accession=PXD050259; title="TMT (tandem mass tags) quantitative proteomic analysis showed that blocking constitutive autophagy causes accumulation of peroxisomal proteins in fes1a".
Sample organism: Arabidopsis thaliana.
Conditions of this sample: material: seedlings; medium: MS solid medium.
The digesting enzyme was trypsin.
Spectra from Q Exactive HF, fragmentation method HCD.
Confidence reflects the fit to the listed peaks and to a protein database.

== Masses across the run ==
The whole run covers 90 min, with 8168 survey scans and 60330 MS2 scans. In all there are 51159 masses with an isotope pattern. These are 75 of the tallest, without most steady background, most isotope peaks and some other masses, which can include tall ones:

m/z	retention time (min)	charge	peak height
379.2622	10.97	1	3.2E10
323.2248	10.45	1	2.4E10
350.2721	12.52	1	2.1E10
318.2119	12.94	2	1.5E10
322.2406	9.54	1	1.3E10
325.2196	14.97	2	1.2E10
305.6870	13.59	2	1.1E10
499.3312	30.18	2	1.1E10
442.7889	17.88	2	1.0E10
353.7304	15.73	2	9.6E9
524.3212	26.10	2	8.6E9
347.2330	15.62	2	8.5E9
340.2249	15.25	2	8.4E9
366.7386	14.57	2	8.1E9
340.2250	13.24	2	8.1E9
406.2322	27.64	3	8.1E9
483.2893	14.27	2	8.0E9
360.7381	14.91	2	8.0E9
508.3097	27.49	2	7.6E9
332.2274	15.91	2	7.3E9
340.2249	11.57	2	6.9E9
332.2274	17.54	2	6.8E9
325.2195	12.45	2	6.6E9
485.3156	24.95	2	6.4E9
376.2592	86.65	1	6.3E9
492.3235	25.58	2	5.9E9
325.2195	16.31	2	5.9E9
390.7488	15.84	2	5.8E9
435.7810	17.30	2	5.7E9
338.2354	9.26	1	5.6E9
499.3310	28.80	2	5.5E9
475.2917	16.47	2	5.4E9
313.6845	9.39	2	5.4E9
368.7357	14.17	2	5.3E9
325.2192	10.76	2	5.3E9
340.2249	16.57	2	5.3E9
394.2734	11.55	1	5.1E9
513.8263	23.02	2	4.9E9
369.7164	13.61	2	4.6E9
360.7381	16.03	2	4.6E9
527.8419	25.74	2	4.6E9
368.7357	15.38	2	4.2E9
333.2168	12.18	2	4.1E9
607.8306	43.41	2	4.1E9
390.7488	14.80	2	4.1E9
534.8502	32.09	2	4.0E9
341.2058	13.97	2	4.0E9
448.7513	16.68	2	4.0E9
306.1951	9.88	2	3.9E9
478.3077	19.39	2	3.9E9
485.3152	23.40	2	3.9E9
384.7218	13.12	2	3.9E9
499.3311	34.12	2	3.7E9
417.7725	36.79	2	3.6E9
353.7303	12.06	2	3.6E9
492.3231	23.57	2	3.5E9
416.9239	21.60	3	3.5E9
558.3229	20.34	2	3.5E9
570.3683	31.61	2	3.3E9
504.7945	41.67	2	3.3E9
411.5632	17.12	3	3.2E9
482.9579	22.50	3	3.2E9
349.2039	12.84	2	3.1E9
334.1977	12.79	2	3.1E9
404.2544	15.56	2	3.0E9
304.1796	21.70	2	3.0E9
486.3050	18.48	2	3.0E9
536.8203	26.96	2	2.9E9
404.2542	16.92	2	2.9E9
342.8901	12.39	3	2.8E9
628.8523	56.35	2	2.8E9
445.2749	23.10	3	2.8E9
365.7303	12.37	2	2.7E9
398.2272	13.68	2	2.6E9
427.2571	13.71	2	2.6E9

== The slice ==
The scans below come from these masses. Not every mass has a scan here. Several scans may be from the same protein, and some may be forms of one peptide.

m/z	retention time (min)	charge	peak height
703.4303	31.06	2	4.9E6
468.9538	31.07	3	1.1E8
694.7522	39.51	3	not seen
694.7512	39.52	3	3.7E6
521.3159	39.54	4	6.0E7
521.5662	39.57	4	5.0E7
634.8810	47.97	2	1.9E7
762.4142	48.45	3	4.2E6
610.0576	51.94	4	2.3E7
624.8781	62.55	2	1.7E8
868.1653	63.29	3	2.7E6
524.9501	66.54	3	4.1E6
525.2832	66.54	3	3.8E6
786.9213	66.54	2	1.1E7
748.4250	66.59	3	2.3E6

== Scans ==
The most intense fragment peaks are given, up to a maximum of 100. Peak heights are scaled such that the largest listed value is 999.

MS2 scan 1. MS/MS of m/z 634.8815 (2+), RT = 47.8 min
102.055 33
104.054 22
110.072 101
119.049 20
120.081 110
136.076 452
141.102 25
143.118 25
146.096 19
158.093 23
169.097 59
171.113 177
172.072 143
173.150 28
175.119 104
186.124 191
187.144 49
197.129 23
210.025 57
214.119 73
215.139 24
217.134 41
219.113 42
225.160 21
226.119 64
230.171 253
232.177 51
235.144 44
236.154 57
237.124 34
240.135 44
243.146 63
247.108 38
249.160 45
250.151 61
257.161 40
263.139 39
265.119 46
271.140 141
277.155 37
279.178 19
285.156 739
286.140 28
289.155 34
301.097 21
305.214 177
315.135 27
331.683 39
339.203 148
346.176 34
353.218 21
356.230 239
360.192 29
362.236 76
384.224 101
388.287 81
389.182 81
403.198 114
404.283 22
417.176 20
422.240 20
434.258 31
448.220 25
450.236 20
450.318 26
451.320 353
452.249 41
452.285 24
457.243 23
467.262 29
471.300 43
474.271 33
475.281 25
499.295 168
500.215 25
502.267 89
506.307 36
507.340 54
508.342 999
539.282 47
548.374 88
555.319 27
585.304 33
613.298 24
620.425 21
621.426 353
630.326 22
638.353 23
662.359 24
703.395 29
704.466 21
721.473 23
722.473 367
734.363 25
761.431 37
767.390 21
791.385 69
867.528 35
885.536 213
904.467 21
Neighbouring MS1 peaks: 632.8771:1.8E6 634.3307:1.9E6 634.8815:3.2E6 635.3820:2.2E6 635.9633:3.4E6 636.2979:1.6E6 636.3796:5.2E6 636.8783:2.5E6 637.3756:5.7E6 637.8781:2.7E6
Assignments: imm(Y) (136.076), a2 (143.118), b2 (171.113), int. GN (172.072), int. NV-CO (186.124), int. TI-CO (187.144), int. TI-H2O (197.129), int. NV (214.119), int. TI (215.139), int. VY-CO (235.144), int. YT-CO (237.124), int. YT-H2O (247.108), a3 (257.161), int. VY (263.139), int. YT (265.119), int. GNV (271.140), b3 (285.156), tag ion (305.214), a4 (356.230), b4 (384.224), y1 (451.320), y2 (508.342), y3 (621.426), b6-H2O (630.326), y4-H2O (704.466), y4 (722.473), y5-H2O (867.528), y5 (885.536)
Best candidate: LGNVYTIGK[TMTpro]
Estimated probability: 0.99
From: Small ribosomal subunit protein eS4z (RPS4A, Q93VH9) (or a close relative)

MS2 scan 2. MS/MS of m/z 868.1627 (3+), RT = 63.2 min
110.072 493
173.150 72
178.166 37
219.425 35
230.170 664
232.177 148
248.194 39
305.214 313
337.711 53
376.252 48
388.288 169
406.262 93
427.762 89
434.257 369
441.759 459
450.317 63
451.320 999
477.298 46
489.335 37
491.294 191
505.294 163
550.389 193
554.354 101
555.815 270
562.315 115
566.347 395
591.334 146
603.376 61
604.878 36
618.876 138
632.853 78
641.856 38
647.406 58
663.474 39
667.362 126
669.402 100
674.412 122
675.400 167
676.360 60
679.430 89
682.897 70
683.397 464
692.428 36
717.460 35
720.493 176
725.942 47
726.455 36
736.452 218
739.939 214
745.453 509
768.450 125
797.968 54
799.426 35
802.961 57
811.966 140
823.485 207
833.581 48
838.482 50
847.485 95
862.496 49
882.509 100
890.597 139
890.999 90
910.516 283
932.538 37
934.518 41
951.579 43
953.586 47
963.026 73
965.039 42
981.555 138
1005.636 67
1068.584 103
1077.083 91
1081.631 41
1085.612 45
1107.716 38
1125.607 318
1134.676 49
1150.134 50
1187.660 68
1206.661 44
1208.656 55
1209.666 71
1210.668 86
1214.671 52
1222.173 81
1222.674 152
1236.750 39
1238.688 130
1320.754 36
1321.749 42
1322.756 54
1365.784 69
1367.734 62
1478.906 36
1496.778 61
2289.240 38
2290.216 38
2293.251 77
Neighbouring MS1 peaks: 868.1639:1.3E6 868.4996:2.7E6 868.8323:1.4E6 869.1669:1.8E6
Assignments: imm(H) (110.072), tag ion (305.214), b1 (376.252), b6++ (441.759), y1 (451.320), b2 (489.335), b7++ (491.294), y2 (550.389), b8++ (555.815), b9++ (591.334), b3 (603.376), b10-H2O++ (632.853), b10++ (641.856), y3 (663.474), b4 (674.412), b11-H2O++ (676.360), a5 (717.460), y4 (720.493), b5 (745.453), b13++ (799.426), y5 (833.581), p-NH3+++ (862.496), b6 (882.509), y6 (890.597), y16++ (965.039), y7 (1005.636), y8 (1134.676), y10 (1320.754), y10 M+1 (1321.749), y10 M+2 (1322.756)
Best candidate: [TMTpro]-AINAAHVEATSVEN[Deamidated]GIGIVK[TMTpro]
Estimated probability: 0.99
From: ATP-dependent 6-phosphofructokinase 6 (PFK6, Q9M076)

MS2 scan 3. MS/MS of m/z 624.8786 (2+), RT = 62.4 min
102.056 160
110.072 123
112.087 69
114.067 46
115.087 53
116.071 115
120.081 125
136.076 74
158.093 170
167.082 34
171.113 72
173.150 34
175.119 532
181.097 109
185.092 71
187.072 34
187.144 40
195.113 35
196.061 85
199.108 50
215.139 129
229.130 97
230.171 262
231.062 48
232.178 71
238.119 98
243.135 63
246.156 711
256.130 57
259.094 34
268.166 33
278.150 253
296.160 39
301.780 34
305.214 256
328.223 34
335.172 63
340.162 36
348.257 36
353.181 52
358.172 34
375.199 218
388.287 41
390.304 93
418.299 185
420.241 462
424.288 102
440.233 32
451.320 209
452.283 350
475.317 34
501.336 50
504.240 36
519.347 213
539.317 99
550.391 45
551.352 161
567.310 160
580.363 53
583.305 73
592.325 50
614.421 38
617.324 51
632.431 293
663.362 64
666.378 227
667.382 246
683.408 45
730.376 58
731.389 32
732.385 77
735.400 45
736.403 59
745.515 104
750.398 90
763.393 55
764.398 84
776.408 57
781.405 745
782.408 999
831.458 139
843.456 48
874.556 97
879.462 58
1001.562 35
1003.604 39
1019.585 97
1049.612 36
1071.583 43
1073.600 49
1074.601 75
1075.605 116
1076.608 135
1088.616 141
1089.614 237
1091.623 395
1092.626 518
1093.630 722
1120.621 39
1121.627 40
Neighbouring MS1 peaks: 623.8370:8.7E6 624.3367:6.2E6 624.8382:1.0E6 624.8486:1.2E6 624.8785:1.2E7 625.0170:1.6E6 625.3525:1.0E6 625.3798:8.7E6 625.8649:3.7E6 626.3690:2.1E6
Assignments: imm(E) (102.056), imm(R-NH3) (112.087), y1-NH3 (158.093), y1 (175.119), y2-NH3 (229.130), y2 (246.156), tag ion (305.214), int. TII (328.223), y3-NH3 (358.172), y3 (375.199), a1 (390.304), b1 (418.299), b2-H2O (501.336), y4 (504.240), b2 (519.347), b3-H2O (614.421), y5 (617.324), b3 (632.431), b4 (745.515), y7 (831.458), b5 (874.556), b6 (1003.604)
Best candidate: [TMTpro]-LTIIEEAR
Estimated probability: 0.99
From: Small ribosomal subunit protein eS4z (RPS4A, Q93VH9) (or a close relative)

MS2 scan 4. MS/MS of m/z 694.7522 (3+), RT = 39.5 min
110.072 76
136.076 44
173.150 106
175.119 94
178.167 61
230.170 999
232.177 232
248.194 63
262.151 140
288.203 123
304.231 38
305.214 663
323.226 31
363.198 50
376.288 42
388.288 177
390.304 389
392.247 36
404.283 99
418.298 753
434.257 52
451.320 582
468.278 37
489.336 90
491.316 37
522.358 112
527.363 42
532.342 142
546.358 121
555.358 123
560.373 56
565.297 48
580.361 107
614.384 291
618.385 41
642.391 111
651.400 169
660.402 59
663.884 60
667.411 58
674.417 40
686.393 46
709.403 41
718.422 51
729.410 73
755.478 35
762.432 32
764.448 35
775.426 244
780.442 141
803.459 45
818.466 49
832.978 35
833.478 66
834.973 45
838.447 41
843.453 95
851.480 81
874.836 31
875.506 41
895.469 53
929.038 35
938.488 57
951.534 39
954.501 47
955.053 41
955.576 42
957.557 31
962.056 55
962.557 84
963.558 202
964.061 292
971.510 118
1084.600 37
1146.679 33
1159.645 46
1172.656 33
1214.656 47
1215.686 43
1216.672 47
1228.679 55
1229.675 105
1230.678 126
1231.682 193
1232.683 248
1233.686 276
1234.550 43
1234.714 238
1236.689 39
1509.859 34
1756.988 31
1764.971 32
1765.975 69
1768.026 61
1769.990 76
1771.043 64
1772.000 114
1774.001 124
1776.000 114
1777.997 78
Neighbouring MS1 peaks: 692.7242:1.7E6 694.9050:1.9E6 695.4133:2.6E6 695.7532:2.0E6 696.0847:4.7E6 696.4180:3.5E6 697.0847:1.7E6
Assignments: imm(H) (110.072), tag ion (305.214), a1 (390.304), b1 (418.298), y1 (451.320), y2 (522.358), a2 (527.363), b2 (555.358), b3 (642.391), y3 (651.400), b4 (755.478), y4-H2O (762.432), y8++ (764.448), y4 (780.442), y9++ (832.978), y9++ M+1 (833.478), y5 (895.469)
Best candidate: [TMTpro]-LHSIK[TMTpro]DEEAK[TMTpro]
Estimated probability: 0.99
From: Small ribosomal subunit protein eS4z (RPS4A, Q93VH9) (or a close relative)

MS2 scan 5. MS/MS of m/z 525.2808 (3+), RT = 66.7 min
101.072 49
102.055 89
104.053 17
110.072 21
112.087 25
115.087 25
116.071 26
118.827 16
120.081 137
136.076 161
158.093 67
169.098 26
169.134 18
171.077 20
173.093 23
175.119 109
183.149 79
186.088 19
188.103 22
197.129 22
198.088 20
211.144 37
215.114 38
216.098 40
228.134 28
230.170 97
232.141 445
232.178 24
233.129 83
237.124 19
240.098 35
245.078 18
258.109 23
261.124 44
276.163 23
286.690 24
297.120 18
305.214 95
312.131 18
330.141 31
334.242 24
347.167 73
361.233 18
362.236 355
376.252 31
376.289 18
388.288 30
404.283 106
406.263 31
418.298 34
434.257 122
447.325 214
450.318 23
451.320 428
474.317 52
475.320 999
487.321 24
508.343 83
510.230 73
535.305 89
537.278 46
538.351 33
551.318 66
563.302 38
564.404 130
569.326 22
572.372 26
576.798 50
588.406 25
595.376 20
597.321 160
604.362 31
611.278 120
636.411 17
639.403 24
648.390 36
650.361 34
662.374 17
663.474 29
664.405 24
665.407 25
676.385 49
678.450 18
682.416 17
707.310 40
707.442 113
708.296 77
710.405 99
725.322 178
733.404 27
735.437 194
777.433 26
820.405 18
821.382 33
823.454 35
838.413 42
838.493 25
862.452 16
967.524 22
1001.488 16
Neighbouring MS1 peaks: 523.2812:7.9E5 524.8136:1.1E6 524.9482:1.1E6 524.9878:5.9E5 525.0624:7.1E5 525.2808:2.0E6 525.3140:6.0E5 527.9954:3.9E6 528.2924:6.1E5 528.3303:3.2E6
Assignments: imm(R-NH3) (112.087), imm(Y) (136.076), y1-NH3 (158.093), y1 (175.119), int. IP-CO (183.149), int. NT-CO (188.103), int. NT-H2O (198.088), int. IP (211.144), y2-NH3 (215.114), int. NT (216.098), int. LN (228.134), y2 (232.141), int. PY-CO (233.129), int. PY (261.124), tag ion (305.214), y3-NH3 (330.141), a1 (334.242), y3 (347.167), b1 (362.236), a2 (447.325), b2 (475.320), y4 (510.230), b3 (572.372), y5 (611.278), y6-H2O (707.310), a4 (707.442), y6-NH3 (708.296), y6 (725.322), b4 (735.437), y7-NH3 (821.382), y7 (838.413)
Best candidate: [TMTpro]-GIPYLNTYDGR picked at isotope +1
Estimated probability: 0.99
From: Small ribosomal subunit protein eS4z (RPS4A, Q93VH9) (or a close relative)

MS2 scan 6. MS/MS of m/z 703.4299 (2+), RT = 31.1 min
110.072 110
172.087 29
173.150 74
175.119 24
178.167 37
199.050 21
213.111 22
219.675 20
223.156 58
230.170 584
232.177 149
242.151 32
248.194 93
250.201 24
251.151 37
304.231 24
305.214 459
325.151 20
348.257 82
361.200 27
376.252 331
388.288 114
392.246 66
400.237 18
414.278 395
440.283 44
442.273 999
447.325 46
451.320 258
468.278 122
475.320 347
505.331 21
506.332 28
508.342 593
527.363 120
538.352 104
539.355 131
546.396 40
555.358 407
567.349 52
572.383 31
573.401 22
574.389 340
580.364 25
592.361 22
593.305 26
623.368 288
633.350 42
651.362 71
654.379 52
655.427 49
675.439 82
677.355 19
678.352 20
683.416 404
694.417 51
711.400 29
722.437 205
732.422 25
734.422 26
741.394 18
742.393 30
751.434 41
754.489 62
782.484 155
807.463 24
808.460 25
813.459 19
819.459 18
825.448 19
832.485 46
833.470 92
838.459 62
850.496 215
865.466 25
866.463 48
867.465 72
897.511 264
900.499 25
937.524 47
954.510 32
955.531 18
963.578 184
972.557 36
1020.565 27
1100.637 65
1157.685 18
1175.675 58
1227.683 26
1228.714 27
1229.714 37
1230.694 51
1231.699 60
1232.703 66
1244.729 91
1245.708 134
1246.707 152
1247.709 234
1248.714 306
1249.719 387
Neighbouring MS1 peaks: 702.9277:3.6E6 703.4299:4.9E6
Assignments: imm(H) (110.072), int. IQ (242.151), tag ion (305.214), a1 (414.278), b1 (442.273), y1 (451.320), y2 (508.342), a2 (527.363), b2 (555.358), y3 (623.368), a3 (655.427), b3 (683.416), p-NH3++ (694.417), y4 (722.437), a4 (754.489), b4 (782.484), y5-H2O (832.485), y5-NH3 (833.470), y5 (850.496), b5 (897.511), y6 (963.578)
Best candidate: [TMTpro]-HIQVDGK[TMTpro] picked at isotope +1
Estimated probability: 0.99
From: Small ribosomal subunit protein eS4z (RPS4A, Q93VH9) (or a close relative)

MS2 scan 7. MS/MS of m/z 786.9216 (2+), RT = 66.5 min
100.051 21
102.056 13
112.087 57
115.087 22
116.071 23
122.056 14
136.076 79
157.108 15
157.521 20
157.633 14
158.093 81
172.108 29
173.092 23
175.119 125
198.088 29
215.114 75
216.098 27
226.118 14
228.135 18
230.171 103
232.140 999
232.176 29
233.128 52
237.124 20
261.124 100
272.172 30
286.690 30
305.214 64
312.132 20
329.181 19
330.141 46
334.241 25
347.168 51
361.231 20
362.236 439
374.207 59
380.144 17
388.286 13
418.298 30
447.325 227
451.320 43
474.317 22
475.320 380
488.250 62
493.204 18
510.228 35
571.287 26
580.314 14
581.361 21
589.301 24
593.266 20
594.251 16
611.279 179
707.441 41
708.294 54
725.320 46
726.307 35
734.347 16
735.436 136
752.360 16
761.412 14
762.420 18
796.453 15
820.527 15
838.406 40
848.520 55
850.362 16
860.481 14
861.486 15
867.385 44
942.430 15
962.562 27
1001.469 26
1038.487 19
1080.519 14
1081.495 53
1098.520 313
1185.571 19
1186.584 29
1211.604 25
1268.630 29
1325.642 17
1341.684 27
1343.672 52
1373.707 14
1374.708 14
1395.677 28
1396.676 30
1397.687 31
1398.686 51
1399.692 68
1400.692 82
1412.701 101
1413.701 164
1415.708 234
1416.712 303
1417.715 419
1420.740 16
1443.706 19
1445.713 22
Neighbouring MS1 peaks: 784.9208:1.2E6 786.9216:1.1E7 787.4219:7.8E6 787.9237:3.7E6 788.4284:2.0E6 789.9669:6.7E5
Assignments: imm(R-NH3) (112.087), imm(Y) (136.076), y1-H2O (157.108), y1-NH3 (158.093), y1 (175.119), int. NT-H2O (198.088), y2-NH3 (215.114), int. NT (216.098), int. LN (228.135), y2 (232.140), int. PY-CO (233.128), int. PY (261.124), tag ion (305.214), int. LNT (329.181), y3-NH3 (330.141), a1 (334.241), y3 (347.168), b1 (362.236), int. IPY (374.207), int. TYD (380.144), a2 (447.325), b2 (475.320), int. PYLN (488.250), y4-NH3 (493.204), y4 (510.228), int. PYLNT (589.301), y5-H2O (593.266), y5-NH3 (594.251), y5 (611.279), a4 (707.441), y6-NH3 (708.294), y6 (725.320), b4 (735.436), int. PYLNTY (752.360), a5 (820.527), y7 (838.406), b5 (848.520), b6 (962.562), y8 (1001.469), y9-H2O (1080.519), y9-NH3 (1081.495), y9 (1098.520), y10 (1211.604)
Best candidate: [TMTpro]-GIPYLNTYDGR
Estimated probability: 0.99
From: Small ribosomal subunit protein eS4z (RPS4A, Q93VH9) (or a close relative)

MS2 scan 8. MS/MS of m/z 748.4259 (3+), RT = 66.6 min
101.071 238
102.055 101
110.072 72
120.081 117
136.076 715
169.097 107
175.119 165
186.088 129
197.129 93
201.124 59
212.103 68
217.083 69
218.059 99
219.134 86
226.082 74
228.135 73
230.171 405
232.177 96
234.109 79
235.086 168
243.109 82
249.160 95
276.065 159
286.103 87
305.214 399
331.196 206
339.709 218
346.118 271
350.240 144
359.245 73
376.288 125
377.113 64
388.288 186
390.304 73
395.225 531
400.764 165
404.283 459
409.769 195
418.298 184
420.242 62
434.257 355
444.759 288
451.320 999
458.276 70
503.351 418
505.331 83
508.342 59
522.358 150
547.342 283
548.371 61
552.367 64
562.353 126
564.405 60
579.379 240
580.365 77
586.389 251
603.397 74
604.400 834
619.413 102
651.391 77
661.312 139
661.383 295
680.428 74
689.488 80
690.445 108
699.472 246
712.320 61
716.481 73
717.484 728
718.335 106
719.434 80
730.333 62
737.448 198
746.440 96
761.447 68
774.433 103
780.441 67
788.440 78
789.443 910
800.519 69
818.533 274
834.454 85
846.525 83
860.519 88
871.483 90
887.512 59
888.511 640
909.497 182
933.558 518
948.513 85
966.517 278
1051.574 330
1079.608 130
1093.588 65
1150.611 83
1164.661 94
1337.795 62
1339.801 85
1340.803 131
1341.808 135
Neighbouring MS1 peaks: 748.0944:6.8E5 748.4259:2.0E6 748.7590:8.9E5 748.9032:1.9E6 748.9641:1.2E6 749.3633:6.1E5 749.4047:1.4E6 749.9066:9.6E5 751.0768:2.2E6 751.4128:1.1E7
Assignments: imm(Q) (101.071), imm(E) (102.055), imm(Y) (136.076), int. IGG (228.135), tag ion (305.214), b1 (434.257), y1 (451.320), b2 (547.342), y2-NH3 (562.353), y2 (579.379), b3 (661.383), y3 (680.428), y4-H2O (719.434), y4 (737.448), a4 (761.447), b4 (789.443), a5 (860.519), b5-NH3 (871.483), b5 (888.511), y6 (909.497), y7-H2O (948.513), y7 (966.517), b6 (1051.574), y8 (1079.608), b7 (1164.661)
Best candidate: [TMTpro]-EINQVYIIGGDGTQK[TMTpro]
Estimated probability: 0.99
From: ATP-dependent 6-phosphofructokinase 6 (PFK6, Q9M076)
Probably co-isolated: [TMTpro]-VVTITDC[Carbamidomethyl]GQLS/2 at m/z 748.90, with y2 (219.134), b2 (503.351), b3 (604.400), b4 (717.484), b5 (818.533), b6 (933.558), b7 (1093.588), b8 (1150.611)

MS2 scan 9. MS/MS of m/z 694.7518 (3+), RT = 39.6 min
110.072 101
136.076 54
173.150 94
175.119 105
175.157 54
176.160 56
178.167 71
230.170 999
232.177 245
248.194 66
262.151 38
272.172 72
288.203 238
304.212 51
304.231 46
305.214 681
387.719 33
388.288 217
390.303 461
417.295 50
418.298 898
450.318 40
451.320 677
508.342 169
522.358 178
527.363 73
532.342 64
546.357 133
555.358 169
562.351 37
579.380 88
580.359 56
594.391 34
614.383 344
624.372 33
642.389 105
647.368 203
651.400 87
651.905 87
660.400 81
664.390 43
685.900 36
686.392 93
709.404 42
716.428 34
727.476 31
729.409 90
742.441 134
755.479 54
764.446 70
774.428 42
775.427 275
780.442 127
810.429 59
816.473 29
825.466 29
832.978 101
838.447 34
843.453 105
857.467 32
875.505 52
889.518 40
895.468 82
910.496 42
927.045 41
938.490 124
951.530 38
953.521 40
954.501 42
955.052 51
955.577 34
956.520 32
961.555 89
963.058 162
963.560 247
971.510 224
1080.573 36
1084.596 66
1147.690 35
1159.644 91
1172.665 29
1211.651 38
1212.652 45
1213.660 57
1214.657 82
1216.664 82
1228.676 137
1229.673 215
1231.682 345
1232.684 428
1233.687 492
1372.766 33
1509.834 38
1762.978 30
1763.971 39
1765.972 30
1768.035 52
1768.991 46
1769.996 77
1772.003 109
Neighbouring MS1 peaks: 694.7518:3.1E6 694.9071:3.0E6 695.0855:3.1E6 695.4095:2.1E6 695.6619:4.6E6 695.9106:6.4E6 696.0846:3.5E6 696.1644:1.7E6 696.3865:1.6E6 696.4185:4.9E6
The same precursor as scan 4 and at about the same time. The peaks in common include that scan's b4, y1, y2, y3, y4, y5, y8++ and y9++.
Assignments: imm(H) (110.072), tag ion (305.214), a1 (390.303), b1 (418.298), y1 (451.320), y2 (522.358), a2 (527.363), b2 (555.358), b5++ (594.391), b3 (642.389), y3 (651.400), b6++ (651.905), y6++ (664.390), b7++ (716.428), a4 (727.476), b4 (755.479), y8++ (764.446), y4 (780.442), b9++ (816.473), y9++ (832.978), y5 (895.468)
Best candidate: [TMTpro]-LHSIK[TMTpro]DEEAK[TMTpro]
Estimated probability: 0.99
From: Small ribosomal subunit protein eS4z (RPS4A, Q93VH9) (or a close relative)
Probably co-isolated: [TMTpro]-K[TMTpro]VETSNK[TMTpro]ELEEEK[TMTpro]/4 at m/z 695.66, with y2 (580.359), y3 (709.404), y4 (838.447), y5 (951.530), y6 (1080.573)

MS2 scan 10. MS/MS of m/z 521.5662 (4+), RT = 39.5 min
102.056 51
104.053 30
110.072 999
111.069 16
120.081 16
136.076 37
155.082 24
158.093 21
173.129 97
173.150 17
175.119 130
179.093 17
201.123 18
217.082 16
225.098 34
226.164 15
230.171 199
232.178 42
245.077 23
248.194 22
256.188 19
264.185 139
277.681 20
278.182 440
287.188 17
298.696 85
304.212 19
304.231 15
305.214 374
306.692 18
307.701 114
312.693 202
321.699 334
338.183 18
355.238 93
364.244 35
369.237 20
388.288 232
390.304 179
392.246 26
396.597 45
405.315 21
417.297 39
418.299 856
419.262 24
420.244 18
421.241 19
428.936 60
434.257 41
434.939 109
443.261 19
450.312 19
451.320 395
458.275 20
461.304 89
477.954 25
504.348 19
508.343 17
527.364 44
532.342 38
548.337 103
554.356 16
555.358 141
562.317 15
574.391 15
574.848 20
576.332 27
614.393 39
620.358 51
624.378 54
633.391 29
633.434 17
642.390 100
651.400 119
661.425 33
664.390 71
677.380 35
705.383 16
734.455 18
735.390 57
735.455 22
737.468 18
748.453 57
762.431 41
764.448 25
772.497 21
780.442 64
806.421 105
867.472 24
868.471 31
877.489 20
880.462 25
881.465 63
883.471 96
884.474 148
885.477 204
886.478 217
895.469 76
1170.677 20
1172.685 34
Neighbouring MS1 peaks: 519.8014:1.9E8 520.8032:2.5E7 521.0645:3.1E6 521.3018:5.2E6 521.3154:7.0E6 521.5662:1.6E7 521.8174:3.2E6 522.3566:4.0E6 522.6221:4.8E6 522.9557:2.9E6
Assignments: imm(E) (102.056), imm(H) (110.072), int. SI-CO (173.129), int. SI (201.123), int. DE-CO (217.082), int. HS (225.098), y1++ (226.164), int. DE (245.077), b2++ (278.182), tag ion (305.214), b3-H2O++ (312.693), b3++ (321.699), int. HSI (338.183), b4-H2O++ (369.237), a1 (390.304), b5+++ (396.597), b1 (418.299), b6+++ (434.939), y6+++ (443.261), y1 (451.320), b7+++ (477.954), y2-H2O (504.348), a2 (527.364), int. K[TMTpro]D (548.337), b2 (555.358), a3 (614.393), b3-H2O (624.378), y3-H2O (633.391), b3 (642.390), y3 (651.400), int. IK[TMTpro]D (661.425), y6++ (664.390), int. K[TMTpro]DE (677.380), b4-H2O (737.468), int. SIK[TMTpro]D (748.453), y4-H2O (762.431), y8++ (764.448), y4 (780.442), int. K[TMTpro]DEE (806.421), y5 (895.469)
Best candidate: [TMTpro]-LHSIK[TMTpro]DEEAK[TMTpro] picked at isotope +1
Estimated probability: 0.99
From: Small ribosomal subunit protein eS4z (RPS4A, Q93VH9) (or a close relative)

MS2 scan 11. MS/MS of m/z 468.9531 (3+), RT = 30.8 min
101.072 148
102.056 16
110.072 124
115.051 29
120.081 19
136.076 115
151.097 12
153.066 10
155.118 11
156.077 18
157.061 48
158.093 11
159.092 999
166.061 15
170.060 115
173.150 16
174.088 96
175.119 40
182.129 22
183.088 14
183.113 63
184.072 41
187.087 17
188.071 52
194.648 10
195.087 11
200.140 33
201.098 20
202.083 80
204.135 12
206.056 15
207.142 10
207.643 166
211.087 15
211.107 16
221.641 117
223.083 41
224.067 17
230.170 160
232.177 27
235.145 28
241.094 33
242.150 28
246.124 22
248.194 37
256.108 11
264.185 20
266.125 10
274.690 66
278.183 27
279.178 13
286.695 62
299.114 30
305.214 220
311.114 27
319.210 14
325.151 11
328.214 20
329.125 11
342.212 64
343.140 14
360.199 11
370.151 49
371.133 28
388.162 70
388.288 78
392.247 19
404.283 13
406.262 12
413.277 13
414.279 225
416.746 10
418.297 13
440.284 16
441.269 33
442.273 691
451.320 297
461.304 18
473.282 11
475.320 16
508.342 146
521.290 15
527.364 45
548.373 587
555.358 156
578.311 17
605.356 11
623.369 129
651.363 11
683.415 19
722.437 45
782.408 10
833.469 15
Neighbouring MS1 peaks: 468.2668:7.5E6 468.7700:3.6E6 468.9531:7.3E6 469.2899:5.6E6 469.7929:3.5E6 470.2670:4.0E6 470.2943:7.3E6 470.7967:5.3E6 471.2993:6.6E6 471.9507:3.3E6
Assignments: imm(Q) (101.072), imm(H) (110.072), b1++ (221.641), b2++ (278.183), tag ion (305.214), b3++ (342.212), a1 (414.279), y5-H2O++ (416.746), b1 (442.273), y1 (451.320), y2 (508.342), a2 (527.364), b2 (555.358), y3-H2O (605.356), y3 (623.369), b3 (683.415), y4 (722.437), y5-NH3 (833.469)
Best candidate: [TMTpro]-HIQVDGK[TMTpro]
Estimated probability: 0.95
From: Small ribosomal subunit protein eS4z (RPS4A, Q93VH9) (or a close relative)

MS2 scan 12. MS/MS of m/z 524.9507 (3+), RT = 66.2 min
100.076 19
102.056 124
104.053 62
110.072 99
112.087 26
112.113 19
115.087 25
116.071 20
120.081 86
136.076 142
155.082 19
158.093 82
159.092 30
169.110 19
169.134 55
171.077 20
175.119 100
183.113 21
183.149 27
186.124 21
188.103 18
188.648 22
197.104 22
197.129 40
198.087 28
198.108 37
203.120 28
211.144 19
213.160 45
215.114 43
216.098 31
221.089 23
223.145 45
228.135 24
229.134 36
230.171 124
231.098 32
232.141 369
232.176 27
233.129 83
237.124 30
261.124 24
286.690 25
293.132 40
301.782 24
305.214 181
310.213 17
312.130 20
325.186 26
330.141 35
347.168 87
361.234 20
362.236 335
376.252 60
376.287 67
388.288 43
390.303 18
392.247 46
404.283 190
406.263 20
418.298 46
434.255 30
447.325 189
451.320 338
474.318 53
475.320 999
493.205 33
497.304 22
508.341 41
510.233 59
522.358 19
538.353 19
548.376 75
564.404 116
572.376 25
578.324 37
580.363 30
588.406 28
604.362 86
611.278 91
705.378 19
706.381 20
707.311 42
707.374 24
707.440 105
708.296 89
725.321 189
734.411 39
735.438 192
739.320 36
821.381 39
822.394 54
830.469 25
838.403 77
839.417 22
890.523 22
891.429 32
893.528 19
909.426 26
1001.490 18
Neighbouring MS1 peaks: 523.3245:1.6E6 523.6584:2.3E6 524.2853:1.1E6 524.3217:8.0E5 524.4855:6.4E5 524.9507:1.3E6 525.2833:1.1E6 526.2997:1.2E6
Same neutral mass as scan 7, in a different charge state and at about the same time. The peaks in common include that scan's b4, y1, y2, y3, y4, y5, y6 and y7.
Assignments: imm(R-NH3) (112.087), imm(Y) (136.076), y1-NH3 (158.093), y1 (175.119), int. IP-CO (183.149), int. NT-CO (188.103), int. NT-H2O (198.087), int. IP (211.144), y2-NH3 (215.114), int. NT (216.098), int. LN (228.135), y2 (232.141), int. PY-CO (233.129), int. PY (261.124), tag ion (305.214), y3-NH3 (330.141), y3 (347.168), b1 (362.236), a2 (447.325), b2 (475.320), y4-NH3 (493.205), y4 (510.233), b3 (572.376), y5 (611.278), y6-H2O (707.311), a4 (707.440), y6-NH3 (708.296), y6 (725.321), b4 (735.438), y7-NH3 (821.381), y7 (838.403)
Best candidate: [TMTpro]-GIPYLNTYDGR
Estimated probability: 0.99
From: Small ribosomal subunit protein eS4z (RPS4A, Q93VH9) (or a close relative)

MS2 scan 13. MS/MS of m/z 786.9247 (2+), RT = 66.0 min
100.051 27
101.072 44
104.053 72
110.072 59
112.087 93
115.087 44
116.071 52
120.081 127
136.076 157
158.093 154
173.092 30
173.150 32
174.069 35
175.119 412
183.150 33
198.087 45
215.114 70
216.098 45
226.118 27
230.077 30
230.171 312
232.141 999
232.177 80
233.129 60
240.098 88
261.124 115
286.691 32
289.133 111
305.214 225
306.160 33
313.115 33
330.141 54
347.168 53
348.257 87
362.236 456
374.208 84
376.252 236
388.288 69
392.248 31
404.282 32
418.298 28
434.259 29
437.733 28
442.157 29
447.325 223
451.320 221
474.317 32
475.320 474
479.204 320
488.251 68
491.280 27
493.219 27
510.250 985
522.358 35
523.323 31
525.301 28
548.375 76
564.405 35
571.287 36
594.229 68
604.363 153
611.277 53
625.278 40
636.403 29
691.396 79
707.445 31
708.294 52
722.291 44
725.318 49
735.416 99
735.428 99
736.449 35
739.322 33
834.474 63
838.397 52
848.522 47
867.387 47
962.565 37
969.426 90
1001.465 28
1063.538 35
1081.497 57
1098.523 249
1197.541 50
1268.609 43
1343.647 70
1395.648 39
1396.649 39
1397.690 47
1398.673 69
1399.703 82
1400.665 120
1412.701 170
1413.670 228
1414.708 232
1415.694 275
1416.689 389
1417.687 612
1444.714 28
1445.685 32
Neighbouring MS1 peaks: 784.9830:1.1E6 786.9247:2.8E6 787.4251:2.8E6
The same neutral mass as scan 12, in a different charge state and at about the same time. Recurring here: that scan's b1, b2, y1, y2, y3, y5, y6 and y7.
Assignments: imm(R-NH3) (112.087), imm(Y) (136.076), y1-NH3 (158.093), y1 (175.119), y2-NH3 (215.114), y2 (232.141), tag ion (305.214), y3-NH3 (330.141), y3 (347.168), b1 (362.236), int. IPY (374.208), a2 (447.325), b2 (475.320), int. PYLN (488.251), y5 (611.277), y6-NH3 (708.294), y6 (725.318), y7 (838.397), b5 (848.522), b6 (962.565), y8 (1001.465), y9-NH3 (1081.497), y9 (1098.523)
Best candidate: [TMTpro]-GIPYLNTYDGR
Estimated probability: 0.99
From: Small ribosomal subunit protein eS4z (RPS4A, Q93VH9) (or a close relative)
Probably co-isolated: [TMTpro]-AVEMVNDGFMR/2 at m/z 786.90, with y2 (306.160), y4 (510.250), b3 (604.363), y5 (625.278), y6 (739.322), b5 (834.474), y8 (969.426), b7 (1063.538), y10 (1197.541), b10 (1398.673)

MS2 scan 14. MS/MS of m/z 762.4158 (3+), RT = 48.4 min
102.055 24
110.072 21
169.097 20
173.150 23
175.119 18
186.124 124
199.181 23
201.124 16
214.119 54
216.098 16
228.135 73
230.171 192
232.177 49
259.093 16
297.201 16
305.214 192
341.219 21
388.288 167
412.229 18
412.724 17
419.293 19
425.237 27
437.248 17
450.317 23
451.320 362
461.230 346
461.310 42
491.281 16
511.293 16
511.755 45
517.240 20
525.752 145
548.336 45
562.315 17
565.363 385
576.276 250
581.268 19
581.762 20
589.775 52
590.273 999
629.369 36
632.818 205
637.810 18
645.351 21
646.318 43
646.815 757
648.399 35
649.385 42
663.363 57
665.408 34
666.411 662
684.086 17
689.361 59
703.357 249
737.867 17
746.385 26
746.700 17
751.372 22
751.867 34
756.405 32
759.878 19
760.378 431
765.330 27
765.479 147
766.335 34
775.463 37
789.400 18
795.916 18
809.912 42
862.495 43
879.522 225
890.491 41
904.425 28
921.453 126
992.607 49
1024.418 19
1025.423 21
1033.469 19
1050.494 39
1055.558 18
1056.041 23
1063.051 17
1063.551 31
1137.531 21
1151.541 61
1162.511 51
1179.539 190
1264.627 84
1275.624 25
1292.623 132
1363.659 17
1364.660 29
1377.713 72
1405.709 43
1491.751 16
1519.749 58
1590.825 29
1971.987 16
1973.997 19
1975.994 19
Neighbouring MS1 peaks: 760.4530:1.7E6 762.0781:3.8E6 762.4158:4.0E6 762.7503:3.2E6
Assignments: none
Best candidate: unidentified

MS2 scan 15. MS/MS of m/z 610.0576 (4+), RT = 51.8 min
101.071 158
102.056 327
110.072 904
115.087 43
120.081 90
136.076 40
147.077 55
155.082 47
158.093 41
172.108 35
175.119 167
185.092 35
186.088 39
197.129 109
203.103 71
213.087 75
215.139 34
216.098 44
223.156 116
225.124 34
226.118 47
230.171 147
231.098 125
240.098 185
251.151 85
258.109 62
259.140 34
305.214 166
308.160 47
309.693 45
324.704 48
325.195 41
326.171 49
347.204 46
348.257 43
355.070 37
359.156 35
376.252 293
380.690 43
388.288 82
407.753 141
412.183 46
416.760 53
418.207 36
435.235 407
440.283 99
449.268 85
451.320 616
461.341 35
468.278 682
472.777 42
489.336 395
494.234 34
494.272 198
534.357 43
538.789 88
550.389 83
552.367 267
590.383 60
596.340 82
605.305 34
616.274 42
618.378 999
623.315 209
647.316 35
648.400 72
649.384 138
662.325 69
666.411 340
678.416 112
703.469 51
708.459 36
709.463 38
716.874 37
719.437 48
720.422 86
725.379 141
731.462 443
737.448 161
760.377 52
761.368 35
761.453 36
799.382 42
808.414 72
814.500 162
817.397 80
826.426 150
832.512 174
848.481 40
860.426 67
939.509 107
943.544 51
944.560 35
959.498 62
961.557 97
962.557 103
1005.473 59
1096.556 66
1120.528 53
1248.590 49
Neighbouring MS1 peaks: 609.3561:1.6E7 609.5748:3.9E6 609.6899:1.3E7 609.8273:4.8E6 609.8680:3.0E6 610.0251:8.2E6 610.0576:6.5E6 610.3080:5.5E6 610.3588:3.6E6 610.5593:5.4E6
Assignments: imm(Q) (101.071), imm(E) (102.056), imm(H) (110.072), imm(F) (120.081), y1-NH3 (158.093), y1 (175.119), y2-NH3 (259.140), tag ion (305.214), y3 (347.204), y6++ (380.690), b2 (449.268), y9-H2O++ (494.234), y4 (494.272), b7++ (538.789), b3 (596.340), y5-H2O (605.305), y11-NH3++ (616.274), y5 (623.315), b10++ (716.874), b4 (725.379), y6 (760.377), y7-H2O (799.382), b5-H2O (808.414), y7 (817.397), b5 (826.426), b6 (939.509), y9 (1005.473)
Best candidate: [TMTpro]-GSFETIHIQDSTGHEFATR
Estimated probability: 0.99
From: Small ribosomal subunit protein eS4z (RPS4A, Q93VH9) (or a close relative)
Probably co-isolated: [TMTpro]-AIELTEQANTK[TMTpro]/3 at m/z 609.36, with y1 (451.320), b2 (489.336), y2 (552.367), b3 (618.378), y3 (666.411), b4 (731.462), y4 (737.448), b5 (832.512), b6 (961.557)

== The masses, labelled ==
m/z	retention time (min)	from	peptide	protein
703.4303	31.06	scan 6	[TMTpro]-HIQVDGK[TMTpro] picked at isotope +1	RPS4A (or a close relative)
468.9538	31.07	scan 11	[TMTpro]-HIQVDGK[TMTpro]	RPS4A (or a close relative)
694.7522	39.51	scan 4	[TMTpro]-LHSIK[TMTpro]DEEAK[TMTpro]	RPS4A (or a close relative)
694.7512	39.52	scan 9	[TMTpro]-LHSIK[TMTpro]DEEAK[TMTpro]	RPS4A (or a close relative)
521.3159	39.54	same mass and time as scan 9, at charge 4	[TMTpro]-LHSIK[TMTpro]DEEAK[TMTpro]	RPS4A (or a close relative)
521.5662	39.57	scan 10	[TMTpro]-LHSIK[TMTpro]DEEAK[TMTpro] picked at isotope +1	RPS4A (or a close relative)
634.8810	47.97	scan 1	LGNVYTIGK[TMTpro]	RPS4A (or a close relative)
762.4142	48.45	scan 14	no label	-
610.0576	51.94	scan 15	[TMTpro]-GSFETIHIQDSTGHEFATR	RPS4A (or a close relative)
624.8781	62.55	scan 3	[TMTpro]-LTIIEEAR	RPS4A (or a close relative)
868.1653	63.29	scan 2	[TMTpro]-AINAAHVEATSVEN[Deamidated]GIGIVK[TMTpro]	PFK6
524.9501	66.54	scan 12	[TMTpro]-GIPYLNTYDGR	RPS4A (or a close relative)
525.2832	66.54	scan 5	[TMTpro]-GIPYLNTYDGR picked at isotope +1	RPS4A (or a close relative)
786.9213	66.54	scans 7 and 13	[TMTpro]-GIPYLNTYDGR	RPS4A (or a close relative)
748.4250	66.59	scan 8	[TMTpro]-EINQVYIIGGDGTQK[TMTpro]	PFK6

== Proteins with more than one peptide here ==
- Scans 1, 3, 4, 5, 6, 7, 9, 10, 11, 12, 13 and 15: 6 peptides of Small ribosomal subunit protein eS4z (RPS4A, Q93VH9). These scans cover residues 69-75, 111-120, 135-145, 203-230 and 246-253 of its 261 residues. Each could also come from a close relative.
- Scans 2 and 8: 2 peptides of ATP-dependent 6-phosphofructokinase 6 (PFK6, Q9M076). These scans cover residues 181-195 and 243-262 of its 462 residues.